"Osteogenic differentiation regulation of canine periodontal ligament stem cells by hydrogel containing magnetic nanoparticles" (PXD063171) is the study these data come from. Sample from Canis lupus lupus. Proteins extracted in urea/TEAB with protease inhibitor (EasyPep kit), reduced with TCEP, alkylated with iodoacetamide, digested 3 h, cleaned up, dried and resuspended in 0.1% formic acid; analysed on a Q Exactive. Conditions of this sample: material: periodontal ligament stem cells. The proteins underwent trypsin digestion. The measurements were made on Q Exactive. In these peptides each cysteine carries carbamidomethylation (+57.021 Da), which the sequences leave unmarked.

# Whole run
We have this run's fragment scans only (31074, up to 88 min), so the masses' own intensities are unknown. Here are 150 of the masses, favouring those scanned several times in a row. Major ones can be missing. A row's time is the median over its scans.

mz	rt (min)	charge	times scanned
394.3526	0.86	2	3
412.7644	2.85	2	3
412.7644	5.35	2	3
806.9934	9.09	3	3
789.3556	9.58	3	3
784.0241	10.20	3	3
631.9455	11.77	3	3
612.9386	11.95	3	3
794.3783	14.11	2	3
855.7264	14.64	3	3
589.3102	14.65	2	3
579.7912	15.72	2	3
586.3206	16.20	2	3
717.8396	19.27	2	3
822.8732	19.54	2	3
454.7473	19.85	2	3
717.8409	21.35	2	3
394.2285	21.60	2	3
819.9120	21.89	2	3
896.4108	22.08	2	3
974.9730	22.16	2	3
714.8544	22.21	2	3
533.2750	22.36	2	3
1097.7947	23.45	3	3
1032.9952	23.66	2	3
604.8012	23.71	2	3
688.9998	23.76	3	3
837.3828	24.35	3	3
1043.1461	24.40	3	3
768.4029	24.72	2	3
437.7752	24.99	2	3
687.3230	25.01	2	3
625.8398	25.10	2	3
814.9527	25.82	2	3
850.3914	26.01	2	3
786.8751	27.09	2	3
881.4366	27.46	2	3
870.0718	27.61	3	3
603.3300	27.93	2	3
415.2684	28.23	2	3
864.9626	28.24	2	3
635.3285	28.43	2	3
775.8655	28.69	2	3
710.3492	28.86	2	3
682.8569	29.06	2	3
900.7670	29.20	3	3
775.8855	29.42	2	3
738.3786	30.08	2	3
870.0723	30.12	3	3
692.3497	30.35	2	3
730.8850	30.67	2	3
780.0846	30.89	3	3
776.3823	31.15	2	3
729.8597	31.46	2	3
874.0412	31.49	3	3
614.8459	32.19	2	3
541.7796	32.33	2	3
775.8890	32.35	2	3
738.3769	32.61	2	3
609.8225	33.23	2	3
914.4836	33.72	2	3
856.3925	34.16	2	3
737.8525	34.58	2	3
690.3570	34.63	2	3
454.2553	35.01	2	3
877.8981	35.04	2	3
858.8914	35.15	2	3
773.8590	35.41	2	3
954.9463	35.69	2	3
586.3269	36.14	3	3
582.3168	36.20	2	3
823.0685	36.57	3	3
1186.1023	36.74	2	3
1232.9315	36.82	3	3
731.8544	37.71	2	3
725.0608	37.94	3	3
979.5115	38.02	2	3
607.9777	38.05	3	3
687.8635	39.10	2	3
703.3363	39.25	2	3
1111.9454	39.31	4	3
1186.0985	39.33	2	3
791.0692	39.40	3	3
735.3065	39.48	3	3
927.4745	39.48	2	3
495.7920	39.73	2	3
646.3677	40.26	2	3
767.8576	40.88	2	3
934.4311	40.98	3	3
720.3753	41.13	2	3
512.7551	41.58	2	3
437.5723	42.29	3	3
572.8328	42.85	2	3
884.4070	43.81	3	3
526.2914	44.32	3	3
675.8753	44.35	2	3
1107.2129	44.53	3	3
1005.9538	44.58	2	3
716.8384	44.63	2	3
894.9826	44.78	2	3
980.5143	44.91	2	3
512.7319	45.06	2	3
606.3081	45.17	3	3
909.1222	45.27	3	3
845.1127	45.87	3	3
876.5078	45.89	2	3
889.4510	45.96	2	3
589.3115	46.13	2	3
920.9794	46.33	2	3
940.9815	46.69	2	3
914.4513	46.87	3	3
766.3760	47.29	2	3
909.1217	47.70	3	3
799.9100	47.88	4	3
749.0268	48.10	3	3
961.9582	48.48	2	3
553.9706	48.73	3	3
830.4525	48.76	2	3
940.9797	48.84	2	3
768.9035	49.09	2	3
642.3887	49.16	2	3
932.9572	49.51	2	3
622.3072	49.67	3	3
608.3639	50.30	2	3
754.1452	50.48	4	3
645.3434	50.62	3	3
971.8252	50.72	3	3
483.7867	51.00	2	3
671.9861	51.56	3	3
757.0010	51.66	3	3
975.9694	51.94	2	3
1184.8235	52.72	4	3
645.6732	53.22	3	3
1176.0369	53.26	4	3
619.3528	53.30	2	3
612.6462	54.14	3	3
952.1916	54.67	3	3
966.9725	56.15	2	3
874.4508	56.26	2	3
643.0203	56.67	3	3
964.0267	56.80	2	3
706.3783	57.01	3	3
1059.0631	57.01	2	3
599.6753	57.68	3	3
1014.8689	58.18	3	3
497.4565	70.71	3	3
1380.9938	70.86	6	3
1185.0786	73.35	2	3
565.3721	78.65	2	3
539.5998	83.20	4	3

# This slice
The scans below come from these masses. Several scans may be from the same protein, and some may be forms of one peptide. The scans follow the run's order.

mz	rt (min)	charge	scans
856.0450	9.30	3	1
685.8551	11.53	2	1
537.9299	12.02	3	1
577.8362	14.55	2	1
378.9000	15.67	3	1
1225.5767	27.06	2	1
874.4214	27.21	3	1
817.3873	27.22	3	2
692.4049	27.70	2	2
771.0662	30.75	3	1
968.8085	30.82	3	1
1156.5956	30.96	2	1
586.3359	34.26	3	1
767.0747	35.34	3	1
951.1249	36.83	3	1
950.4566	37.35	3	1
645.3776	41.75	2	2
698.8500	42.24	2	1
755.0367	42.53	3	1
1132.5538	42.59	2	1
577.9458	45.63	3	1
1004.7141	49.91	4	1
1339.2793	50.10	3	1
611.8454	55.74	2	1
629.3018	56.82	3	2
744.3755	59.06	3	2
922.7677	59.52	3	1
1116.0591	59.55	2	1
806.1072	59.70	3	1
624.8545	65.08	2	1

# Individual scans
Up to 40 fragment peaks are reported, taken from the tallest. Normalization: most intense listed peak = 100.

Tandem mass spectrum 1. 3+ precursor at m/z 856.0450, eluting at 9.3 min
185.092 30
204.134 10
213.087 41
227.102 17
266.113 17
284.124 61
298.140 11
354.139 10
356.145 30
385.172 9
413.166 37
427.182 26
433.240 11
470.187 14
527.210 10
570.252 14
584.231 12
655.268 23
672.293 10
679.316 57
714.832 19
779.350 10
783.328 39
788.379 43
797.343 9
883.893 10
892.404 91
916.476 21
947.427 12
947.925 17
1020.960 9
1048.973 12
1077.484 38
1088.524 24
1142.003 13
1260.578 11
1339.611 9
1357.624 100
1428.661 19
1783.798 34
Best match: DPAEGGGAQPEEAPGDGDKPEETQGK
Reliability: 99%
Source protein: Neutral alpha-glucosidase AB (GANAB, A0A8C0MBF0)
Peaks accounted for:
| m/z | ion |
|---|---|
| 1357.624 | y13 |
| 892.404 | y17^2 |
| 284.124 | b3 |
| 679.316 | y13^2 |
| 788.379 | y7 |
| 213.087 | b2 |
| 783.328 | b9 |
| 1077.484 | y22^2 |
| 413.166 | b4 |
| 1783.798 | y17 |
| 356.145 | internal-PEE |
| 185.092 | a2 |
| 427.182 | internal-PEEA |
| 1088.524 | y10 |
| 655.268 | b8 |
| 916.476 | y8 |
| 1428.661 | y14 |
| 714.832 | y14^2 |
| 227.102 | internal-PE |
| 947.925 | y18-NH3^2 |
| 266.113 | b3-H2O |
| 470.187 | b5 |
| 570.252 | internal-PGDGDK |
| 1142.003 | y23^2 |
| 947.427 | y18-H2O^2 |
| 584.231 | b7 |
| 1048.973 | y21^2 |
| 298.140 | internal-PAE |
| 1260.578 | y12 |
| 433.240 | y4 |
| 883.893 | y17-NH3^2 |
| 204.134 | y2 |
| 527.210 | b6 |
| 779.350 | y15^2 |
| 1339.611 | y13-H2O |
| 385.172 | a4 |

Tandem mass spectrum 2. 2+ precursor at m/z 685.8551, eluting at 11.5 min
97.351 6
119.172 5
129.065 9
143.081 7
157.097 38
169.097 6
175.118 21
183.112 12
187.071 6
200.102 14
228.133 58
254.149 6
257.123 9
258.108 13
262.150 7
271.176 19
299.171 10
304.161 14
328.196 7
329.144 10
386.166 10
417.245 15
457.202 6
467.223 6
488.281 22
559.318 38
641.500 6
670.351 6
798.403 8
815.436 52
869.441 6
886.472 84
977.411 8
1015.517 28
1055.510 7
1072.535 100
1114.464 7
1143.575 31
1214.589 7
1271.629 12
Best match: VGAAGEAQQAALER
Reliability: 99%
Source protein: EMILIN-1 (EMILIN1, A0A8C0MHZ2)
Peaks accounted for:
| m/z | ion |
|---|---|
| 1072.535 | y10 |
| 886.472 | y8 |
| 228.133 | b3 |
| 815.436 | y7 |
| 559.318 | y5 |
| 157.097 | b2 |
| 1143.575 | y11 |
| 1015.517 | y9 |
| 488.281 | y4 |
| 175.118 | y1 |
| 271.176 | a4 |
| 417.245 | y3 |
| 200.102 | internal-AQ |
| 304.161 | y2 |
| 258.108 | internal-AGE |
| 1271.629 | y13 |
| 386.166 | internal-GEAQ |
| 299.171 | b4 |
| 329.144 | internal-EAQ |
| 257.123 | internal-QQ |
| 129.065 | internal-GA |
| 798.403 | y7-NH3 |
| 143.081 | internal-AA |
| 1055.510 | y10-NH3 |
| 187.071 | internal-GE |
| 457.202 | internal-EAQQ |
| 467.223 | b6-H2O |
| 670.351 | y6-NH3 |
| 869.441 | y8-NH3 |

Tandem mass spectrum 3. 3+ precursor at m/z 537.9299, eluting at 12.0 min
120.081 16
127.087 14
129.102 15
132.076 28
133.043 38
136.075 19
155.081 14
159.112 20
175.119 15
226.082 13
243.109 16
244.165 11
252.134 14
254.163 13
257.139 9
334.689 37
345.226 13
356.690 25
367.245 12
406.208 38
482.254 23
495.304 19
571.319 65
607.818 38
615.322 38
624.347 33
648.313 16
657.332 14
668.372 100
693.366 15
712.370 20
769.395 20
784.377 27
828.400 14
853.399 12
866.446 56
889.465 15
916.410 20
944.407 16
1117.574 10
Best match: RPLQECCPPELGR
Reliability: 99%
Source protein: EMILIN-1 (EMILIN1, A0A8C0MHZ2)
Peaks accounted for:
| m/z | ion |
|---|---|
| 668.372 | y6 |
| 571.319 | y5 |
| 133.043 | Imm-C(cam) |
| 334.689 | y6^2 |
| 624.347 | b5 |
| 784.377 | b6 |
| 916.410 | a7 |
| 495.304 | b4 |
| 944.407 | b7 |
| 175.119 | y1 |
| 828.400 | y7 |
| 345.226 | y3 |
| 254.163 | b2 |
| 367.245 | b3 |

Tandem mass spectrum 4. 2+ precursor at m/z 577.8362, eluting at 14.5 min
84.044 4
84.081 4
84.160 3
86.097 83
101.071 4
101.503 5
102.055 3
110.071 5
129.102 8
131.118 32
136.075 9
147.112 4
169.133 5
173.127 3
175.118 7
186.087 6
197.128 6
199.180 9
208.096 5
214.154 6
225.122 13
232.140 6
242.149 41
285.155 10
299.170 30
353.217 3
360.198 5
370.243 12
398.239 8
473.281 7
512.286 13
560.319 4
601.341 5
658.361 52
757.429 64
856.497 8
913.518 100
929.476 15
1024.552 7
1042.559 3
Best match: LQGVVGQLQGR
Reliability: 99%
Source protein: EMILIN-1 (EMILIN1, A0A8C0MHZ2)
Peaks accounted for:
| m/z | ion |
|---|---|
| 913.518 | y9 |
| 86.097 | Imm-L/I |
| 757.429 | y7 |
| 658.361 | y6 |
| 242.149 | b2 |
| 299.170 | b3 |
| 225.122 | b2-NH3 |
| 370.243 | a4 |
| 285.155 | internal-QGV |
| 856.497 | y8 |
| 398.239 | b4 |
| 1024.552 | y10-NH3 |
| 175.118 | y1 |
| 473.281 | y4 |
| 232.140 | y2 |
| 214.154 | a2 |
| 186.087 | internal-QG |
| 360.198 | y3 |
| 601.341 | y5 |
| 101.071 | Imm-Q |
| 84.044 | Imm-Q-NH3 |

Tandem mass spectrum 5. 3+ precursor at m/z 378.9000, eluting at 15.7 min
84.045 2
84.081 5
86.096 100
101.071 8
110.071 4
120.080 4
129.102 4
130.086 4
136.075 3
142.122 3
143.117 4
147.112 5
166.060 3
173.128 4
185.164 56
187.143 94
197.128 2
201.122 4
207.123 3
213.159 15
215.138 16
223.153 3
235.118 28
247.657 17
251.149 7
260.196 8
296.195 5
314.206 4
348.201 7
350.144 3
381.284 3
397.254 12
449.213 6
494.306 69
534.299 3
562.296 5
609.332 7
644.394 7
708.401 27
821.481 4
Best match: LVTIVDPHIK
Reliability: 99%
Source protein: Neutral alpha-glucosidase AB (GANAB, A0A8C0MBF0)
Peaks accounted for:
| m/z | ion |
|---|---|
| 86.096 | Imm-L/I |
| 187.143 | internal-TI-CO |
| 494.306 | y4 |
| 185.164 | a2 |
| 235.118 | internal-PH |
| 708.401 | y6 |
| 247.657 | y4^2 |
| 215.138 | internal-TI |
| 213.159 | b2 |
| 397.254 | y3 |
| 260.196 | y2 |
| 348.201 | internal-PHI |
| 609.332 | y5 |
| 251.149 | internal-HI |
| 449.213 | internal-VDPH |
| 84.081 | Imm-K-NH3 |
| 296.195 | b3-H2O |
| 147.112 | y1 |
| 314.206 | b3 |
| 129.102 | y1-H2O |
| 821.481 | y7 |
| 173.128 | internal-VT-CO |
| 110.071 | Imm-H |
| 130.086 | y1-NH3 |
| 201.122 | internal-VT |
| 223.153 | internal-HI-CO |
| 350.144 | internal-DPH |
| 207.123 | internal-PH-CO |
| 197.128 | internal-TI-H2O |

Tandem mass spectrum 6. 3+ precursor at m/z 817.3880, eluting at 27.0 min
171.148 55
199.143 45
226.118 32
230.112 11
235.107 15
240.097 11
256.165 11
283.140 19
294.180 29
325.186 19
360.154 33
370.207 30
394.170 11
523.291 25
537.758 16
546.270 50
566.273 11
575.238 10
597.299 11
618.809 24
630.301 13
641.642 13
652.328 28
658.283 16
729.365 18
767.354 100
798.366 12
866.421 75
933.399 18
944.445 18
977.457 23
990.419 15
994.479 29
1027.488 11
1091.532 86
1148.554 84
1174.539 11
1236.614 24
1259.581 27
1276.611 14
Best match: VVGNPFDSQTEQGPQVDETQFK
Reliability: 99%
Source protein: aldehyde dehydrogenase (NAD(+)) (A0A8C0TF64)
Peaks accounted for:
| m/z | ion |
|---|---|
| 767.354 | y6 |
| 1091.532 | y9 |
| 1148.554 | y10 |
| 866.421 | y7 |
| 171.148 | a2 |
| 546.270 | y9^2 |
| 199.143 | b2 |
| 360.154 | internal-PFD |
| 226.118 | internal-PQ |
| 370.207 | b4 |
| 294.180 | y2 |
| 994.479 | y8 |
| 652.328 | y5 |
| 1259.581 | y11-NH3 |
| 977.457 | y8-NH3 |
| 283.140 | internal-QGP |
| 325.186 | internal-PQV |
| 944.445 | b9 |
| 537.758 | y9-NH3^2 |
| 1276.611 | y11 |
| 630.301 | y11-NH3^2 |
| 230.112 | internal-QT |
| 1174.539 | b11 |
| 566.273 | y10-NH3^2 |
| 597.299 | b6-NH3 |
| 256.165 | b3 |
| 1027.488 | b10-H2O |

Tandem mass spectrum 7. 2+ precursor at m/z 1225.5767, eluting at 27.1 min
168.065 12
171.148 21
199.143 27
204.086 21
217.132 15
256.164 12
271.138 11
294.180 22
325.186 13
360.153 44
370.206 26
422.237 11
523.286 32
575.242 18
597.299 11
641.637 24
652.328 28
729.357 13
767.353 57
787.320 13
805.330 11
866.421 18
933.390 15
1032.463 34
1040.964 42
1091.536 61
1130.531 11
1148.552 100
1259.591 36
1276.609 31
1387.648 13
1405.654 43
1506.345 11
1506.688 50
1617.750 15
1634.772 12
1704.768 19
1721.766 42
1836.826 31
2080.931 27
Same neutral mass as scan 6, in a different charge state and at about the same time. Shared peaks include scan 6's b4, y2, y5, y6, y7, y9, y10 and y11.
Best match: VVGNPFDSQTEQGPQVDETQFK
Reliability: 99%
Source protein: aldehyde dehydrogenase (NAD(+)) (A0A8C0TF64)
Peaks accounted for:
| m/z | ion |
|---|---|
| 1148.552 | y10 |
| 1091.536 | y9 |
| 767.353 | y6 |
| 1506.688 | y13 |
| 360.153 | internal-PFD |
| 1405.654 | y12 |
| 1040.964 | y18^2 |
| 1259.591 | y11-NH3 |
| 1032.463 | y18-NH3^2 |
| 523.286 | y4 |
| 1836.826 | y16 |
| 1276.609 | y11 |
| 652.328 | y5 |
| 2080.931 | y18 |
| 199.143 | b2 |
| 370.206 | b4 |
| 294.180 | y2 |
| 171.148 | a2 |
| 1704.768 | y15-NH3 |
| 866.421 | y7 |
| 575.242 | internal-PFDSQ |
| 729.357 | b7 |
| 1387.648 | y12-H2O |
| 325.186 | internal-PQV |
| 256.164 | b3 |
| 1634.772 | y14 |
| 1130.531 | y10-H2O |
| 422.237 | y3 |
| 597.299 | b6-NH3 |
| 271.138 | internal-VGN |

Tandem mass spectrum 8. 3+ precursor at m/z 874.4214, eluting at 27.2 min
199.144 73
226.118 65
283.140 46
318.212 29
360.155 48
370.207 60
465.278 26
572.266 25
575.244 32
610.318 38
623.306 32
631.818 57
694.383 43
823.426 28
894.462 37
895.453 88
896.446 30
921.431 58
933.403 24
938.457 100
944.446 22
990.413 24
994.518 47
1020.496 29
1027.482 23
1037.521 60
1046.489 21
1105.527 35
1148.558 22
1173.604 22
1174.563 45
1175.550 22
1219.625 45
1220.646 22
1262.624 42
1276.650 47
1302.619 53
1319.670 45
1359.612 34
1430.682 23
Compared with scan 6, this peptide measures about 171.10 Da heavier. Shared peaks include scan 6's b2, b4 and b9. Moved by the same mass: scan 6's y2 to 465.278 (y3 here), y5 to 823.426 (y6 here), y6 to 938.457 (y7 here), y7 to 1037.521 (y8 here), y9 to 1262.624 (y10 here).
Best match: VVGNPFDSQTEQGPQVDETQFK(+43.01)K
Reliability: 90%
Source protein: aldehyde dehydrogenase (NAD(+)) (A0A8C0TF64)
Peaks accounted for:
| m/z | ion |
|---|---|
| 938.457 | y7 |
| 199.144 | b2 |
| 226.118 | internal-PQ |
| 1037.521 | y8 |
| 370.207 | b4 |
| 921.431 | y7-NH3 |
| 631.818 | y10^2 |
| 360.155 | internal-PFD |
| 283.140 | internal-QGP |
| 1319.670 | y11 |
| 694.383 | y5 |
| 1262.624 | y10 |
| 1359.612 | b13 |
| 575.244 | internal-PFDSQ |
| 623.306 | y10-NH3^2 |
| 1020.496 | y8-NH3 |
| 318.212 | y2 |
| 823.426 | y6 |
| 465.278 | y3 |
| 1430.682 | y12-NH3 |
| 1027.482 | b10-H2O |
| 1148.558 | y9-NH3 |
| 944.446 | b9 |

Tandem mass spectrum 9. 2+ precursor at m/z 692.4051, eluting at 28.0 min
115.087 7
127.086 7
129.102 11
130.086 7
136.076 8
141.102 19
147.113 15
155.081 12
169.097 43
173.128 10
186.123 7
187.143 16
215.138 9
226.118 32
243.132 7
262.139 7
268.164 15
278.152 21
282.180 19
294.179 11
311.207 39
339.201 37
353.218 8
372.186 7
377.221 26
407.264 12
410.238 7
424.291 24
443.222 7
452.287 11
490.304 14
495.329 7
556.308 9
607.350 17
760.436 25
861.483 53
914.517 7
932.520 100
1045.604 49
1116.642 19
Best match: LGPALATGNVIVMK
Reliability: 99%
Source protein: aldehyde dehydrogenase (NAD(+)) (A0A8C0TF64)
Peaks accounted for:
| m/z | ion |
|---|---|
| 932.520 | y9 |
| 861.483 | y8 |
| 1045.604 | y10 |
| 169.097 | internal-PA |
| 311.207 | a4 |
| 339.201 | b4 |
| 226.118 | internal-GPA |
| 377.221 | y3 |
| 760.436 | y7 |
| 424.291 | a5 |
| 278.152 | y2 |
| 1116.642 | y11 |
| 282.180 | internal-PAL |
| 141.102 | internal-PA-CO |
| 607.350 | y12^2 |
| 268.164 | b3 |
| 147.113 | y1 |
| 490.304 | y4 |
| 155.081 | internal-GP |
| 452.287 | b5 |
| 129.102 | y1-H2O |
| 353.218 | internal-PALA |
| 127.086 | internal-GP-CO |
| 914.517 | y9-H2O |
| 372.186 | internal-TGNV |
| 130.086 | y1-NH3 |

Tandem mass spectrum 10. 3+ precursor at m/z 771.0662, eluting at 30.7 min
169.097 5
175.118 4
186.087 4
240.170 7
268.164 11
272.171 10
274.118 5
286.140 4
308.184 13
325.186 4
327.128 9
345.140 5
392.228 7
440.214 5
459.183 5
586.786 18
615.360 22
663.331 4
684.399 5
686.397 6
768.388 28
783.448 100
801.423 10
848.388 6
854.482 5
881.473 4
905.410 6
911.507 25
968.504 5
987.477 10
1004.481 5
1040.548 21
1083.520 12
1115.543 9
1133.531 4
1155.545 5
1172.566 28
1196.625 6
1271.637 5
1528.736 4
Best match: GPIGPPGPQGEQGVEGAPAPFVPR
Reliability: 99%
Source protein: EMILIN-1 (EMILIN1, A0A8C0MHZ2)
Peaks accounted for:
| m/z | ion |
|---|---|
| 783.448 | y7 |
| 1172.566 | b13 |
| 911.507 | y9 |
| 615.360 | y5 |
| 1040.548 | y10 |
| 308.184 | y5^2 |
| 268.164 | b3 |
| 987.477 | b11 |
| 272.171 | y2 |
| 801.423 | b9 |
| 1115.543 | b12 |
| 392.228 | y7^2 |
| 240.170 | a3 |
| 686.397 | y6 |
| 169.097 | internal-AP |
| 1271.637 | b14 |
| 1155.545 | b13-NH3 |
| 854.482 | y8 |
| 1528.736 | b17 |
| 325.186 | b4 |
| 186.087 | internal-QG |
| 286.140 | internal-GVE |
| 175.118 | y1 |

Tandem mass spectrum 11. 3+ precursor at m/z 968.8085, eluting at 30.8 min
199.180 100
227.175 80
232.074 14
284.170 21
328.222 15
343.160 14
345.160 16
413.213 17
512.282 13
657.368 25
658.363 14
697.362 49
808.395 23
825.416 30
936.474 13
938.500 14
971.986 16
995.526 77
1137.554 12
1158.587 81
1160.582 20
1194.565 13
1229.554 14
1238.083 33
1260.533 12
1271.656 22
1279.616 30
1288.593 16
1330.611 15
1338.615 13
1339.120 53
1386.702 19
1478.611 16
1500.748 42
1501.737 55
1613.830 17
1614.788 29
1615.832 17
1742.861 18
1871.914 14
Best match: ILTTSDDTNAQ(+0.98)EINDIYGLQGQVEHK at M+1
Reliability: 30%
Other possibilities: ILTTSDDTN(+0.98)AQEINDIYGLQGQVEHK at M+1 (confidence 25%); ILTTSDDTNAQEINDIYGLQGQVEHK at M+2 (confidence 20%); ILTTSDDTNAQEIN(+0.98)DIYGLQGQVEHK at M+1 (confidence 10%)
Source protein: Lipid droplet-associated hydrolase (LDAH, A0A8C0NKP9)
Fragments explained for the first candidate:
| m/z | ion |
|---|---|
| 199.180 | a2 |
| 1158.587 | y10 |
| 227.175 | b2 |
| 995.526 | y9 |
| 1339.120 | y24^2 |
| 697.362 | y6 |
| 1500.748 | y13 |
| 1238.083 | y22^2 |
| 825.416 | y7 |
| 808.395 | y7-NH3 |
| 1271.656 | y11 |
| 284.170 | y2 |
| 1386.702 | y12 |
| 1742.861 | y15 |
| 1613.830 | y14 |
| 413.213 | y3 |
| 1288.593 | y23^2 |
| 971.986 | y17^2 |
| 328.222 | b3 |
| 1330.611 | y24-NH3^2 |
| 938.500 | y8 |
| 1871.914 | y16 |
| 1229.554 | y22-NH3^2 |
| 343.160 | internal-IND |
| 512.282 | y4 |
| 1194.565 | y21^2 |
| 936.474 | y16^2 |

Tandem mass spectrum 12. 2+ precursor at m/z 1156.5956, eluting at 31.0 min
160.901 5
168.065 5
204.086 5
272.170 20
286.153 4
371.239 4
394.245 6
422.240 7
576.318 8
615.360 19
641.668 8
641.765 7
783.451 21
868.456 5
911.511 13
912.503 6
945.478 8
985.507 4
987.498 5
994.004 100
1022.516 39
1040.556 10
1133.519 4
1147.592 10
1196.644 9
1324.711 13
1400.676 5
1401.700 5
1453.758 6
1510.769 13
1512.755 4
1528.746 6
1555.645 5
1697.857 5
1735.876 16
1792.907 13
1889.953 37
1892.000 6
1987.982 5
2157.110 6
Best match: GPIGPPGPQGEQGVEGAPAPFVPR at M+1
Reliability: 99%
Source protein: EMILIN-1 (EMILIN1, A0A8C0MHZ2)
Peaks accounted for:
| m/z | ion |
|---|---|
| 994.004 | y20^2 |
| 1022.516 | y21^2 |
| 1889.953 | y19 |
| 783.451 | y7 |
| 272.170 | y2 |
| 615.360 | y5 |
| 1735.876 | y17 |
| 911.511 | y9 |
| 1792.907 | y18 |
| 1324.711 | y13 |
| 1510.769 | y15 |
| 1147.592 | parent-NH3^2 |
| 1040.556 | y10 |
| 1196.644 | y12 |
| 576.318 | b7 |
| 945.478 | y19^2 |
| 422.240 | b5 |
| 1528.746 | b17 |
| 394.245 | a5 |
| 1453.758 | y14 |
| 2157.110 | y22 |
| 1400.676 | b15 |
| 868.456 | y17^2 |
| 987.498 | b11 |
| 371.239 | y3 |
| 985.507 | y20-NH3^2 |

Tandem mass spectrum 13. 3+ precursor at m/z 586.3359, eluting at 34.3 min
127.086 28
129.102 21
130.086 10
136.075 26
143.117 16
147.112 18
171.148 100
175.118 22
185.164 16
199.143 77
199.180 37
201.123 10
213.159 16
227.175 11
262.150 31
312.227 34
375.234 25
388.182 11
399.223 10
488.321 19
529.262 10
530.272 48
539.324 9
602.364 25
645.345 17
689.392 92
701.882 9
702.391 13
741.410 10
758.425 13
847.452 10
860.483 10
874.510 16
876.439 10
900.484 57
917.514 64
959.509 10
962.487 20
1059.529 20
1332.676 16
Best match: VVLIGDSGVGK(+43.01)SNLLSR
Reliability: 90%
Source protein: Ras-related protein Rab-11A (RAB11A, P62490)
Peaks accounted for:
| m/z | ion |
|---|---|
| 171.148 | a2 |
| 689.392 | y6 |
| 199.143 | b2 |
| 917.514 | y8 |
| 900.484 | y8-NH3 |
| 199.180 | internal-LI-CO |
| 312.227 | b3 |
| 262.150 | y2 |
| 602.364 | y5 |
| 375.234 | y3 |
| 175.118 | y1 |
| 488.321 | y4 |
| 213.159 | internal-VL |
| 185.164 | internal-VL-CO |
| 1332.676 | y13 |
| 227.175 | internal-LI |
| 201.123 | internal-LS |
| 741.410 | b8 |
| 399.223 | internal-LIGD |
| 860.483 | y7 |

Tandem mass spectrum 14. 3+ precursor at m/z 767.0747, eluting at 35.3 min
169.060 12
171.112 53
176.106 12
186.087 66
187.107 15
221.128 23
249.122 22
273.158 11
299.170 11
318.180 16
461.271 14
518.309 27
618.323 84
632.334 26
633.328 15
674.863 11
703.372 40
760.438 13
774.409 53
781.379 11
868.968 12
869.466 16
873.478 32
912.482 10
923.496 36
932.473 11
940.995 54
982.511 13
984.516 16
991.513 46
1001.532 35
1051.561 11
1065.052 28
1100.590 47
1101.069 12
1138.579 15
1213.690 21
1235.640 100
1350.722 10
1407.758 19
Best match: VAFTGSTEVGHLVQVAAGNSNLK
Reliability: 99%
Source protein: aldehyde dehydrogenase (NAD(+)) (A0A8C0TF64)
Peaks accounted for:
| m/z | ion |
|---|---|
| 940.995 | y19^2 |
| 774.409 | y8 |
| 171.112 | b2 |
| 1100.590 | y11 |
| 991.513 | y20^2 |
| 703.372 | y7 |
| 1001.532 | y10 |
| 873.478 | y9 |
| 1065.052 | y21^2 |
| 632.334 | y6 |
| 221.128 | internal-FT-CO |
| 249.122 | internal-FT |
| 1213.690 | y12 |
| 1407.758 | y14 |
| 869.466 | y17^2 M+1 |
| 318.180 | b3 |
| 984.516 | y10-NH3 |
| 461.271 | y4 |
| 982.511 | y20-H2O^2 |
| 868.968 | y17^2 |
| 299.170 | internal-QVA |
| 932.473 | y19-NH3^2 |
| 912.482 | y18^2 |

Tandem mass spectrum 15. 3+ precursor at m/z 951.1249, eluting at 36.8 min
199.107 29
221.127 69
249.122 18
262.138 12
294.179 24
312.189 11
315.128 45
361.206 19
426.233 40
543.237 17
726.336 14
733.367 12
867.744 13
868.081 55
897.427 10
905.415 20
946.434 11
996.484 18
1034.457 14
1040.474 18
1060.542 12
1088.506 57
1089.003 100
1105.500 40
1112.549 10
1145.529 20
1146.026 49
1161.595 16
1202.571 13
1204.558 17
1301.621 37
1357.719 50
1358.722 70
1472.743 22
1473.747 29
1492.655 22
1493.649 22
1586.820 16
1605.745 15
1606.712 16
Best match: TFPTINPSTGEVICQ(+0.98)VAEGDKEDVDK at M+1
Reliability: 55%
Other possibilities: TFPTINPSTGEVICQVAEGDKEDVDK at M+2 (confidence 20%); TFPTIN(+0.98)PSTGEVICQVAEGDKEDVDK at M+1 (confidence 15%)
Source protein: aldehyde dehydrogenase (NAD(+)) (A0A8C0TF64)
Fragments explained for the first candidate:
| m/z | ion |
|---|---|
| 1089.003 | y20^2 |
| 1358.722 | b13 M+1 |
| 221.127 | a2 |
| 868.081 | y24^3 |
| 1357.719 | b13 |
| 1146.026 | y21^2 |
| 426.233 | internal-PTIN |
| 1105.500 | y10 |
| 1301.621 | y24^2 |
| 199.107 | internal-PT |
| 294.179 | internal-PTI-H2O |
| 1493.649 | y13 |
| 905.415 | y8 |
| 1145.529 | b11 |
| 361.206 | y3 |
| 249.122 | b2 |
| 1040.474 | y19^2 |
| 1204.558 | y11 |
| 1606.712 | y14 |
| 1034.457 | y9 |
| 1202.571 | y22^2 |
| 733.367 | y6 |
| 262.138 | y2 |
| 946.434 | y17^2 |
| 312.189 | internal-PTI |

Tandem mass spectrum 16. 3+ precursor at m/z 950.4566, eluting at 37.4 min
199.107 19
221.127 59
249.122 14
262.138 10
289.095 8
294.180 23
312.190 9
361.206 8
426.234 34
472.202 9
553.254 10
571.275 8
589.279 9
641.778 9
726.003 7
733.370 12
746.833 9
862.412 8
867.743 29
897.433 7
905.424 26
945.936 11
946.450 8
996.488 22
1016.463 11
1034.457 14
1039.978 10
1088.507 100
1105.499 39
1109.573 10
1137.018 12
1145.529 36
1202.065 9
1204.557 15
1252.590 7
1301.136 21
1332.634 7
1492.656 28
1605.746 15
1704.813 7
Best match: TFPTINPSTGEVICQVAEGDKEDVDK
Reliability: 99%
Source protein: aldehyde dehydrogenase (NAD(+)) (A0A8C0TF64)
Peaks accounted for:
| m/z | ion |
|---|---|
| 1088.507 | y20^2 |
| 221.127 | a2 |
| 1105.499 | y10 |
| 1145.529 | b11 |
| 426.234 | internal-PTIN |
| 867.743 | y24^3 |
| 1492.656 | y13 |
| 905.424 | y8 |
| 294.180 | internal-PTI-H2O |
| 1301.136 | y24^2 |
| 199.107 | internal-PT |
| 1204.557 | y11 |
| 1605.746 | y14 |
| 249.122 | b2 |
| 1034.457 | y9 |
| 1137.018 | y21-NH3^2 |
| 733.370 | y6 |
| 1016.463 | y9-H2O |
| 945.936 | y17^2 |
| 262.138 | y2 |
| 553.254 | y10^2 |
| 1039.978 | y19^2 |
| 1202.065 | y22^2 |
| 746.833 | y13^2 |
| 312.190 | internal-PTI |
| 472.202 | internal-PSTGE |
| 289.095 | internal-CQ |
| 361.206 | y3 |
| 1252.590 | y23^2 |
| 1704.813 | y15 |
| 1332.634 | y12 |

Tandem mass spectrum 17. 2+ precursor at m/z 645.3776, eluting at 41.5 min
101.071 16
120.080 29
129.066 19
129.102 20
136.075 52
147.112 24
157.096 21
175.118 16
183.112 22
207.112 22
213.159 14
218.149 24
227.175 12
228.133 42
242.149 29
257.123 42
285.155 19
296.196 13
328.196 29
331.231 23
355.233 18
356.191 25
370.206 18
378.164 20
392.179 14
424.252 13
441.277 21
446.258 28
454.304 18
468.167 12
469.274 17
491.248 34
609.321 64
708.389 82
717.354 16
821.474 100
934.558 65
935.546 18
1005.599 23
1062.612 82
Best match: GAVGALLVYDIAK
Reliability: 99%
Source protein: Ras-related protein Rab-11A (RAB11A, P62490)
Peaks accounted for:
| m/z | ion |
|---|---|
| 821.474 | y7 |
| 708.389 | y6 |
| 1062.612 | y10 |
| 934.558 | y8 |
| 609.321 | y5 |
| 136.075 | Imm-Y |
| 228.133 | b3 |
| 491.248 | internal-LVYD |
| 328.196 | a5 |
| 242.149 | internal-GAL |
| 446.258 | y4 |
| 356.191 | b5 |
| 218.149 | y2 |
| 147.112 | y1 |
| 331.231 | y3 |
| 1005.599 | y9 |
| 441.277 | a6 |
| 157.096 | internal-VG |
| 378.164 | internal-VYD |
| 129.102 | y1-H2O |
| 129.066 | b2 |
| 285.155 | b4 |
| 355.233 | internal-GALL |
| 469.274 | b6 |
| 101.071 | a2 |
| 213.159 | internal-LV |
| 392.179 | internal-YDI |
| 227.175 | internal-LL |

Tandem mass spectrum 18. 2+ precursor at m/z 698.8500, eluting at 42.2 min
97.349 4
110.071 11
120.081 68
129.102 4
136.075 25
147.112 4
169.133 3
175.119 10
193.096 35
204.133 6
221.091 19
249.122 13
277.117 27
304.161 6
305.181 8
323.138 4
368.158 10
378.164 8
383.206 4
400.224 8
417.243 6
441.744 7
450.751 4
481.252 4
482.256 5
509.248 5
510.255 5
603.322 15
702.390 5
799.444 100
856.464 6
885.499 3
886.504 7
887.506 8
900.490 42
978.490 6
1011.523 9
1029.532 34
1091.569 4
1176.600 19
Best match: GYFETPVWIER
Reliability: 99%
Source protein: Neutral alpha-glucosidase AB (GANAB, A0A8C0MBF0)
Peaks accounted for:
| m/z | ion |
|---|---|
| 799.444 | y6 |
| 120.081 | Imm-F |
| 900.490 | y7 |
| 193.096 | a2 |
| 1029.532 | y8 |
| 277.117 | internal-FE |
| 136.075 | Imm-Y |
| 1176.600 | y9 |
| 221.091 | b2 |
| 603.322 | y4 |
| 249.122 | internal-FE-CO |
| 175.119 | y1 |
| 368.158 | b3 |
| 1011.523 | y8-H2O |
| 378.164 | internal-FET |
| 400.224 | y6^2 |
| 441.744 | y7-H2O^2 |
| 417.243 | y3 |
| 304.161 | y2 |
| 702.390 | y5 |
| 450.751 | y7^2 |
| 383.206 | internal-PVW |

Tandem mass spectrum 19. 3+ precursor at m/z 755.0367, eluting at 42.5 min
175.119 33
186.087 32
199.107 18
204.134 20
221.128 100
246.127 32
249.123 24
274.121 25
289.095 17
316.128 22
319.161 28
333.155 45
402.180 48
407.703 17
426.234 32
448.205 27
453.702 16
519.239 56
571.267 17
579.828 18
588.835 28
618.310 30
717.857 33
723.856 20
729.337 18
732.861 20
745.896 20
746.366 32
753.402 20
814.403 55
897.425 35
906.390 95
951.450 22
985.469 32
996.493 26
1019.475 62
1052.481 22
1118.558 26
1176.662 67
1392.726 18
Against scan 16, the neutral mass is about 586.26 Da lighter. Shared peaks include that scan's b2. Shifted by that mass: scan 16's y8 to 319.161 (y3 here), y9 to 448.205 (y4 here), y10 to 519.239 (y5 here), y11 to 618.310 (y6 here), y12 to 746.366 (y7 here).
Best match: TFPTINPSTGEVICQVAEGDK
Reliability: 90%
Source protein: aldehyde dehydrogenase (NAD(+)) (A0A8C0TF64)
Peaks accounted for:
| m/z | ion |
|---|---|
| 221.128 | a2 |
| 906.390 | y8 |
| 1019.475 | y9 |
| 519.239 | y5 |
| 402.180 | internal-ICQ |
| 746.366 | y7 |
| 426.234 | internal-PTIN |
| 246.127 | internal-IC-CO |
| 618.310 | y6 |
| 319.161 | y3 |
| 448.205 | y4 |
| 1118.558 | y10 |
| 274.121 | internal-IC |
| 249.123 | b2 |
| 753.402 | b7-H2O |
| 729.337 | y7-NH3 |
| 199.107 | internal-PT |
| 571.267 | internal-PSTGEV |
| 289.095 | internal-CQ |
| 453.702 | y8^2 |

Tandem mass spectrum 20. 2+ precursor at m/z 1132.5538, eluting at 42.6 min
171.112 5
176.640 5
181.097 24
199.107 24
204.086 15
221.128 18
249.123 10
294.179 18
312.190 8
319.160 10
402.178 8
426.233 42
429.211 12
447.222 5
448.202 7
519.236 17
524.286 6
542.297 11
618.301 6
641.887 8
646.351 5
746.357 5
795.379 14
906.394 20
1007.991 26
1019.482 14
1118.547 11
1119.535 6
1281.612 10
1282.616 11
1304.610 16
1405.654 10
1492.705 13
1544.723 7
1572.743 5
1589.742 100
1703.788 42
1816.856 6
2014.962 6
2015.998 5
Best match: TFPTINPSTGEVICQVAEGDK at M+1
Reliability: 99%
Source protein: aldehyde dehydrogenase (NAD(+)) (A0A8C0TF64)
Peaks accounted for:
| m/z | ion |
|---|---|
| 1589.742 | y15 |
| 1703.788 | y16 |
| 426.233 | internal-PTIN |
| 1007.991 | y19^2 |
| 181.097 | internal-PT-H2O |
| 199.107 | internal-PT |
| 906.394 | y8 |
| 294.179 | internal-PTI-H2O |
| 221.128 | a2 |
| 519.236 | y5 |
| 1304.610 | y12 |
| 795.379 | y15^2 |
| 1019.482 | y9 |
| 1492.705 | y14 |
| 429.211 | b4-H2O |
| 1118.547 | y10 |
| 542.297 | b5-H2O |
| 1405.654 | y13 |
| 319.160 | y3 |
| 249.123 | b2 |
| 402.178 | internal-ICQ |
| 312.190 | internal-PTI |
| 448.202 | y4 |
| 618.301 | y6 |
| 1816.856 | y17 |
| 2014.962 | y19 |
| 746.357 | y7 |
| 171.112 | internal-VA |
| 447.222 | b4 |

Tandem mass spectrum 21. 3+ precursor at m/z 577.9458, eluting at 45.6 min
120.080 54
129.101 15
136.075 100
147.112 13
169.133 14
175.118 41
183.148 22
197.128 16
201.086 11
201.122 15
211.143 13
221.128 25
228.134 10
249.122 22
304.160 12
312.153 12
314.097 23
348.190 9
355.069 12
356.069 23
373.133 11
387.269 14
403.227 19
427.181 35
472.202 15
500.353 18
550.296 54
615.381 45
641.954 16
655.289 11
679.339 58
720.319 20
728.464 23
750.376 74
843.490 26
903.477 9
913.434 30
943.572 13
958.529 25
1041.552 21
Best match: TFVQEDVYAEFVER
Reliability: 99%
Source protein: aldehyde dehydrogenase (NAD(+)) (A0A8C0TF64)
Peaks accounted for:
| m/z | ion |
|---|---|
| 136.075 | Imm-Y |
| 750.376 | y6 |
| 679.339 | y5 |
| 120.080 | Imm-F |
| 550.296 | y4 |
| 175.118 | y1 |
| 913.434 | y7 |
| 221.128 | a2 |
| 249.122 | b2 |
| 720.319 | b6 |
| 403.227 | y3 |
| 472.202 | internal-VQED |
| 304.160 | y2 |
| 373.133 | internal-QED |
| 201.086 | internal-AE |
| 228.134 | internal-VQ |
| 348.190 | b3 |

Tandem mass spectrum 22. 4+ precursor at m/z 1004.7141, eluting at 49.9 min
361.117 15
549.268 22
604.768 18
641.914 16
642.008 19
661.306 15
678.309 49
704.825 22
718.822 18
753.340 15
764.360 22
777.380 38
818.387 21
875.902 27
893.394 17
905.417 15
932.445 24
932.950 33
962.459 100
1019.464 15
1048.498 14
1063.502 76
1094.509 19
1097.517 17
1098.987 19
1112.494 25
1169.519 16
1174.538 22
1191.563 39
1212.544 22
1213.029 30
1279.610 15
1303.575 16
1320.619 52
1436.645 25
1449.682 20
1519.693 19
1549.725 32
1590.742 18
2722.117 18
Best match: LDPQLQLHCSDEISNLCAEEAAAQEQTGQVEECLK at M+2
Reliability: 90%
Source protein: Golgi apparatus protein 1 (GLG1, A0A8I3PWC1)
Peaks accounted for:
| m/z | ion |
|---|---|
| 962.459 | y8 |
| 1063.502 | y9 |
| 1320.619 | y11 |
| 678.309 | y5 |
| 1191.563 | y10 |
| 777.380 | y6 |
| 932.950 | b16^2 M+1 |
| 1549.725 | b13 |
| 875.902 | b15^2 |
| 1436.645 | b12 |
| 1112.494 | b19^2 |
| 932.445 | b16^2 |
| 1212.544 | b21^2 |
| 549.268 | y4 |
| 1174.538 | y10-NH3 |
| 1519.693 | y13 |
| 718.822 | b12^2 |
| 1590.742 | y14 |
| 1303.575 | y11-NH3 |
| 361.117 | internal-CAE |

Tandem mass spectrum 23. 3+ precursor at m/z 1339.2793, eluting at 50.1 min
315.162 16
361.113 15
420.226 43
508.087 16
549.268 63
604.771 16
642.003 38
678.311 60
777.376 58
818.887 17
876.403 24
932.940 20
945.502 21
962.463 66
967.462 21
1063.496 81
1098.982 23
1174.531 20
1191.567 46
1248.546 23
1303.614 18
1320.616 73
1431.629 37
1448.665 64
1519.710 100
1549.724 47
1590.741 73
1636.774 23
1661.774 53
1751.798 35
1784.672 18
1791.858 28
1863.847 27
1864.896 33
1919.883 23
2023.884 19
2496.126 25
Best match: LDPQLQLHCSDEISN(+0.98)LCAEEAAAQEQTGQVEECLK at M+1
Reliability: 90%
Source protein: Golgi apparatus protein 1 (GLG1, A0A8I3PWC1)
Peaks accounted for:
| m/z | ion |
|---|---|
| 1519.710 | y13 |
| 1063.496 | y9 |
| 1320.616 | y11 |
| 1590.741 | y14 |
| 962.463 | y8 |
| 1448.665 | y12 |
| 549.268 | y4 |
| 678.311 | y5 |
| 777.376 | y6 |
| 1661.774 | y15 |
| 1549.724 | b13 |
| 1191.567 | y10 |
| 420.226 | y3 |
| 1431.629 | y12-NH3 |
| 1751.798 | b15 |
| 1864.896 | b16 |
| 2496.126 | b22 |
| 876.403 | b15^2 |
| 1248.546 | b22^2 |
| 1919.883 | y17 |
| 1636.774 | b14 |
| 945.502 | b8 |
| 932.940 | b16^2 |
| 1174.531 | y10-NH3 |
| 818.887 | b14^2 |

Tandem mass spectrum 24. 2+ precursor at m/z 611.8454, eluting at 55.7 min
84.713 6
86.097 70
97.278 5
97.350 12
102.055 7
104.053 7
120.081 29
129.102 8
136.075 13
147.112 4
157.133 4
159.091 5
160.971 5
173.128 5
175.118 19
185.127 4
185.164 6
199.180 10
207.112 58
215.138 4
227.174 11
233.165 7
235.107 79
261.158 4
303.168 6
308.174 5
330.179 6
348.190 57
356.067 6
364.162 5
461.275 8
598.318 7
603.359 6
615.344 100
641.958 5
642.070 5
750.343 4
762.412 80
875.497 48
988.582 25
Best match: SFLLFPTIER
Reliability: 99%
Source protein: Lipid droplet-associated hydrolase (LDAH, A0A8C0NKP9)
Peaks accounted for:
| m/z | ion |
|---|---|
| 615.344 | y5 |
| 762.412 | y6 |
| 235.107 | b2 |
| 86.097 | Imm-L/I |
| 207.112 | a2 |
| 348.190 | b3 |
| 875.497 | y7 |
| 120.081 | Imm-F |
| 988.582 | y8 |
| 175.118 | y1 |
| 227.174 | internal-LL |
| 199.180 | internal-LL-CO |
| 461.275 | b4 |
| 102.055 | Imm-E |
| 598.318 | y5-NH3 |
| 233.165 | internal-FL-CO |
| 330.179 | b3-H2O |
| 308.174 | y5^2 |
| 261.158 | internal-FL |
| 215.138 | internal-TI |

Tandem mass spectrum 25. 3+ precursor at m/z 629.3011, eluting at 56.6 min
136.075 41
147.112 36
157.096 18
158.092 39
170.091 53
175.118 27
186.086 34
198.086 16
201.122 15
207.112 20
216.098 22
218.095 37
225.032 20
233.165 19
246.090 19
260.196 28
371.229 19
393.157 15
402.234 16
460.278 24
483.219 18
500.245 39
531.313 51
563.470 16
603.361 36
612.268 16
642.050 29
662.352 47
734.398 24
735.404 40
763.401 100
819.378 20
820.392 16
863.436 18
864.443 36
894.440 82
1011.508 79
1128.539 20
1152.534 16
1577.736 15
Best match: unassigned

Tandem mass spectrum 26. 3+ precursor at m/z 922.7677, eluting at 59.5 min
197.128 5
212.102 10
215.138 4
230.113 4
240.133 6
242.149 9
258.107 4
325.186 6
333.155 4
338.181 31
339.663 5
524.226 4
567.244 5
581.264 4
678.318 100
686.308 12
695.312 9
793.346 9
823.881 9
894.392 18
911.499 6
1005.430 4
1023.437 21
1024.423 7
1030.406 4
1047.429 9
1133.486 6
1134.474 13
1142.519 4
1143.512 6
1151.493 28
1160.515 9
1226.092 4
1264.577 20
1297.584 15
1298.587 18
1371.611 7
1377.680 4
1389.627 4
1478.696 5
Best match: GSLGMNCQQALQTLIQETDPGADYR
Reliability: 99%
Source protein: Golgi apparatus protein 1 (GLG1, A0A8I3PWC1)
Peaks accounted for:
| m/z | ion |
|---|---|
| 678.318 | y6 |
| 338.181 | y2 |
| 1151.493 | y10 |
| 1023.437 | y9 |
| 1264.577 | y11 |
| 894.392 | y8 |
| 1134.474 | y10-NH3 |
| 212.102 | internal-QT-H2O |
| 793.346 | y7 |
| 1160.515 | b11 |
| 1047.429 | b10 |
| 242.149 | internal-LQ |
| 1371.611 | b13-H2O |
| 1133.486 | y10-H2O |
| 240.133 | b3-H2O |
| 1478.696 | y13 |
| 567.244 | y10-H2O^2 |
| 339.663 | y6^2 |
| 197.128 | internal-TL-H2O |
| 230.113 | internal-QT |
| 581.264 | y5 |
| 1389.627 | b13 |
| 215.138 | internal-TL |
| 1030.406 | b10-NH3 |
| 1005.430 | y9-H2O |
| 258.107 | internal-QE |

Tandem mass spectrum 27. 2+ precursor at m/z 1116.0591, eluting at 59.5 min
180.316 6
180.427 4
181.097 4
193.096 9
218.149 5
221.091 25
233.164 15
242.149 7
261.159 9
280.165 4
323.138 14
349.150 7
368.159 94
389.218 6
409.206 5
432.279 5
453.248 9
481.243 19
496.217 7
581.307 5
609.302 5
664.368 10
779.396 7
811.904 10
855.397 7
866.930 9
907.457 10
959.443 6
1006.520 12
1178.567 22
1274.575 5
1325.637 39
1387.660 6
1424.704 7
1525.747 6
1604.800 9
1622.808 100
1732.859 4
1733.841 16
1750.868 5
Best match: GYFIQPTVFGDVQDTMTIAK
Reliability: 99%
Source protein: aldehyde dehydrogenase (NAD(+)) (A0A8C0TF64)
Peaks accounted for:
| m/z | ion |
|---|---|
| 1622.808 | y15 |
| 368.159 | b3 |
| 1325.637 | y12 |
| 221.091 | b2 |
| 1178.567 | y11 |
| 481.243 | b4 |
| 1733.841 | y16-NH3 |
| 233.164 | internal-FI-CO |
| 1006.520 | y9 |
| 907.457 | y8 |
| 664.368 | y6 |
| 811.904 | y15^2 |
| 866.930 | y16-H2O^2 |
| 261.159 | internal-FI |
| 453.248 | a4 |
| 193.096 | a2 |
| 1604.800 | y15-H2O |
| 242.149 | internal-IQ |
| 1424.704 | y13 |
| 779.396 | y7 |
| 389.218 | internal-FIQ |
| 1525.747 | y14 |
| 218.149 | y2 |
| 581.307 | a5 |
| 432.279 | y4 |
| 609.302 | b5 |
| 1750.868 | y16 |
| 1732.859 | y16-H2O |

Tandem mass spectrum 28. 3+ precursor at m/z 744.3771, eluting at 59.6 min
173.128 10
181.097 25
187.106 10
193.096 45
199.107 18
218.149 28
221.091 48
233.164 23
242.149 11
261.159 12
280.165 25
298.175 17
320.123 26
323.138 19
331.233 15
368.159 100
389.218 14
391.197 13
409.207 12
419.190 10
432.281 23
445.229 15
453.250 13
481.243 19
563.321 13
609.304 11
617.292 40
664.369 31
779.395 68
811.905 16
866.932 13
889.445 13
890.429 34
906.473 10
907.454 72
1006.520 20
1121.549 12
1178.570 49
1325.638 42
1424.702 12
The same neutral mass as scan 27, at another charge and at about the same time. Shared peaks include that scan's y6, y7, y8, y9, y11, y12, y13 and y15^2.
Best match: GYFIQPTVFGDVQDTMTIAK
Reliability: 99%
Source protein: aldehyde dehydrogenase (NAD(+)) (A0A8C0TF64)
Peaks accounted for:
| m/z | ion |
|---|---|
| 368.159 | b3 |
| 907.454 | y8 |
| 779.395 | y7 |
| 1178.570 | y11 |
| 221.091 | b2 |
| 193.096 | a2 |
| 1325.638 | y12 |
| 617.292 | internal-PTVFGD |
| 890.429 | y8-NH3 |
| 664.369 | y6 |
| 218.149 | y2 |
| 320.123 | internal-FGD |
| 181.097 | internal-PT-H2O |
| 280.165 | internal-PTV-H2O |
| 233.164 | internal-FI-CO |
| 432.281 | y4 |
| 1006.520 | y9 |
| 481.243 | b4 |
| 199.107 | internal-PT |
| 298.175 | internal-PTV |
| 811.905 | y15^2 |
| 445.229 | y8-H2O^2 |
| 331.233 | y3 |
| 389.218 | internal-FIQ |
| 563.321 | y5 |
| 866.932 | y16-H2O^2 |
| 453.250 | a4 |
| 889.445 | b8-NH3 |
| 261.159 | internal-FI |
| 1121.549 | y10 |
| 1424.702 | y13 |
| 242.149 | internal-IQ |
| 609.304 | b5 |
| 906.473 | b8 |
| 419.190 | internal-VFGD |

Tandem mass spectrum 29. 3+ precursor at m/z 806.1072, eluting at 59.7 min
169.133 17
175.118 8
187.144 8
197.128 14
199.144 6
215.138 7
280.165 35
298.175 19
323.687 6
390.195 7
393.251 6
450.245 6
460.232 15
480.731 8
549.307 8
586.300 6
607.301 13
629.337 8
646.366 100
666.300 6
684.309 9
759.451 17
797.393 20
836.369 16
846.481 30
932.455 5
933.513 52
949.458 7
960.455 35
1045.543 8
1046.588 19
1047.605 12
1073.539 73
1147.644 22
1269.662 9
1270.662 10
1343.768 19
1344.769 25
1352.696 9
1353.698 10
Best match: HYGPQTLYLPVTLSSIPVFQR
Reliability: 99%
Source protein: Neutral alpha-glucosidase AB (GANAB, A0A8C0MBF0)
Peaks accounted for:
| m/z | ion |
|---|---|
| 646.366 | y5 |
| 1073.539 | b9 |
| 933.513 | y8 |
| 280.165 | internal-PVT-H2O |
| 960.455 | b8 |
| 846.481 | y7 |
| 1344.769 | y12 M+1 |
| 1147.644 | y10 |
| 797.393 | b7 |
| 1343.768 | y12 |
| 1046.588 | y9 |
| 298.175 | internal-PVT |
| 169.133 | internal-PV-CO |
| 759.451 | y6 |
| 197.128 | internal-PV |
| 1353.698 | b12-H2O M+1 |
| 1270.662 | b11 M+1 |
| 684.309 | b6 |
| 1269.662 | b11 |
| 1352.696 | b12-H2O |
| 1045.543 | a9 |
| 480.731 | b8^2 |
| 187.144 | internal-TL-CO |
| 549.307 | y4 |
| 629.337 | y5-NH3 |
| 175.118 | y1 |
| 390.195 | b7-H2O^2 |
| 215.138 | internal-TL |
| 450.245 | y3 |
| 666.300 | b6-H2O |
| 323.687 | y5^2 |
| 932.455 | a8 |

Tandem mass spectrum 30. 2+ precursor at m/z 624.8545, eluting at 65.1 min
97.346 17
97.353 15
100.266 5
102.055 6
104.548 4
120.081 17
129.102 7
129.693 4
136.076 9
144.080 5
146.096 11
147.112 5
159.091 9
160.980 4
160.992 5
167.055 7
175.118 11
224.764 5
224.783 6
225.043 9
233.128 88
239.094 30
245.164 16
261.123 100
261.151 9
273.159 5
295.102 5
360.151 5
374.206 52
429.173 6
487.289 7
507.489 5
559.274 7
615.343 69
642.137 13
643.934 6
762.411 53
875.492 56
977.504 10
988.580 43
Relative to scan 24, the neutral mass is about 26.02 Da heavier. Shared peaks include scan 24's y1, y5, y6, y7 and y8. Shifted by that mass: scan 24's b2 to 261.123, b3 to 374.206, b4 to 487.289.
Best match: (+26.02)-SFLLFPTIER
Reliability: 75%
Source protein: Lipid droplet-associated hydrolase (LDAH, A0A8C0NKP9), if the peptide is right
Peaks accounted for:
| m/z | ion |
|---|---|
| 261.123 | b2 |
| 233.128 | a2 |
| 615.343 | y5 |
| 875.492 | y7 |
| 762.411 | y6 |
| 374.206 | b3 |
| 988.580 | y8 |
| 120.081 | Imm-F |
| 175.118 | y1 |
| 487.289 | b4 |
| 102.055 | Imm-E |

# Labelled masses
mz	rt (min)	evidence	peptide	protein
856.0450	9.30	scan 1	DPAEGGGAQPEEAPGDGDKPEETQGK	GANAB
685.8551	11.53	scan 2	VGAAGEAQQAALER	EMILIN1
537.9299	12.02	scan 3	RPLQECCPPELGR	EMILIN1
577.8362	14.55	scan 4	LQGVVGQLQGR	EMILIN1
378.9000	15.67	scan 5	LVTIVDPHIK	GANAB
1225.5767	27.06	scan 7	VVGNPFDSQTEQGPQVDETQFK	aldehyde dehydrogenase (NAD(+)) (A0A8C0TF64)
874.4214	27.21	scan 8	VVGNPFDSQTEQGPQVDETQFK(+43.01)K	aldehyde dehydrogenase (NAD(+)) (A0A8C0TF64)
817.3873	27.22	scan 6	VVGNPFDSQTEQGPQVDETQFK	aldehyde dehydrogenase (NAD(+)) (A0A8C0TF64)
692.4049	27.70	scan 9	LGPALATGNVIVMK	aldehyde dehydrogenase (NAD(+)) (A0A8C0TF64)
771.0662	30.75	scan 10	GPIGPPGPQGEQGVEGAPAPFVPR	EMILIN1
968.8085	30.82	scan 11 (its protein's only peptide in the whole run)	ILTTSDDTNAQ(+0.98)EINDIYGLQGQVEHK at M+1 (uncertain)	LDAH (rests on one peptide)
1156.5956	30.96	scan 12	GPIGPPGPQGEQGVEGAPAPFVPR at M+1	EMILIN1
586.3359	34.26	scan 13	VVLIGDSGVGK(+43.01)SNLLSR	RAB11A
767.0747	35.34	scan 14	VAFTGSTEVGHLVQVAAGNSNLK	aldehyde dehydrogenase (NAD(+)) (A0A8C0TF64)
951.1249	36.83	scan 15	TFPTINPSTGEVICQ(+0.98)VAEGDKEDVDK at M+1 (uncertain)	aldehyde dehydrogenase (NAD(+)) (A0A8C0TF64)
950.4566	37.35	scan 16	TFPTINPSTGEVICQVAEGDKEDVDK	aldehyde dehydrogenase (NAD(+)) (A0A8C0TF64)
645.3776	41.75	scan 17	GAVGALLVYDIAK	RAB11A
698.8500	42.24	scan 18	GYFETPVWIER	GANAB
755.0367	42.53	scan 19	TFPTINPSTGEVICQVAEGDK	aldehyde dehydrogenase (NAD(+)) (A0A8C0TF64)
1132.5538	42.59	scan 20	TFPTINPSTGEVICQVAEGDK at M+1	aldehyde dehydrogenase (NAD(+)) (A0A8C0TF64)
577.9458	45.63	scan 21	TFVQEDVYAEFVER	aldehyde dehydrogenase (NAD(+)) (A0A8C0TF64)
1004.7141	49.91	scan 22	LDPQLQLHCSDEISNLCAEEAAAQEQTGQVEECLK at M+2	GLG1
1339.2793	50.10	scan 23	LDPQLQLHCSDEISN(+0.98)LCAEEAAAQEQTGQVEECLK at M+1	GLG1
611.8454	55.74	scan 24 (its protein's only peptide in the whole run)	SFLLFPTIER	LDAH (rests on one peptide)
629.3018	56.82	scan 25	no label	-
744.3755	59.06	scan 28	GYFIQPTVFGDVQDTMTIAK	aldehyde dehydrogenase (NAD(+)) (A0A8C0TF64)
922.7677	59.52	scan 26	GSLGMNCQQALQTLIQETDPGADYR	GLG1
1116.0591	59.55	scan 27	GYFIQPTVFGDVQDTMTIAK	aldehyde dehydrogenase (NAD(+)) (A0A8C0TF64)
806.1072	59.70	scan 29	HYGPQTLYLPVTLSSIPVFQR	GANAB
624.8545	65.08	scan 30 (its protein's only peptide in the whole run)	(+26.02)-SFLLFPTIER (uncertain)	LDAH, if the peptide is right (rests on one peptide)

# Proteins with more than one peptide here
- Scans 1, 5, 18 and 29: 4 peptides of Neutral alpha-glucosidase AB (GANAB, A0A8C0MBF0). These scans cover residues 214-239, 485-494, 807-827 and 903-913 of its 966 residues.
- Scans 2, 3, 4, 10 and 12: 4 peptides of EMILIN-1 (EMILIN1, A0A8C0MHZ2). These scans cover residues 353-365, 526-550 and 852-875 of its 1021 residues.
- Scans 6, 7, 8, 9, 14, 15, 16, 19, 20, 21, 27 and 28: 8 peptides of aldehyde dehydrogenase (NAD(+)) (A0A8C0TF64). These scans cover residues 168-193, 311-324, 373-395, 440-453, 462-484 and 510-529 of its 632 residues.
- Scans 11 and 24: 2 peptides of Lipid droplet-associated hydrolase (LDAH, A0A8C0NKP9). These scans cover residues 148-173 and 214-223 of its 379 residues. Scan 30 may belong here too.
- Scans 13 and 17: 2 peptides of Ras-related protein Rab-11A (RAB11A, P62490). These scans cover residues 14-30 and 83-95 of its 216 residues.
- Scans 22, 23 and 26: 2 peptides of Golgi apparatus protein 1 (GLG1, A0A8I3PWC1). These scans cover residues 482-506 and 1009-1043 of its 1187 residues.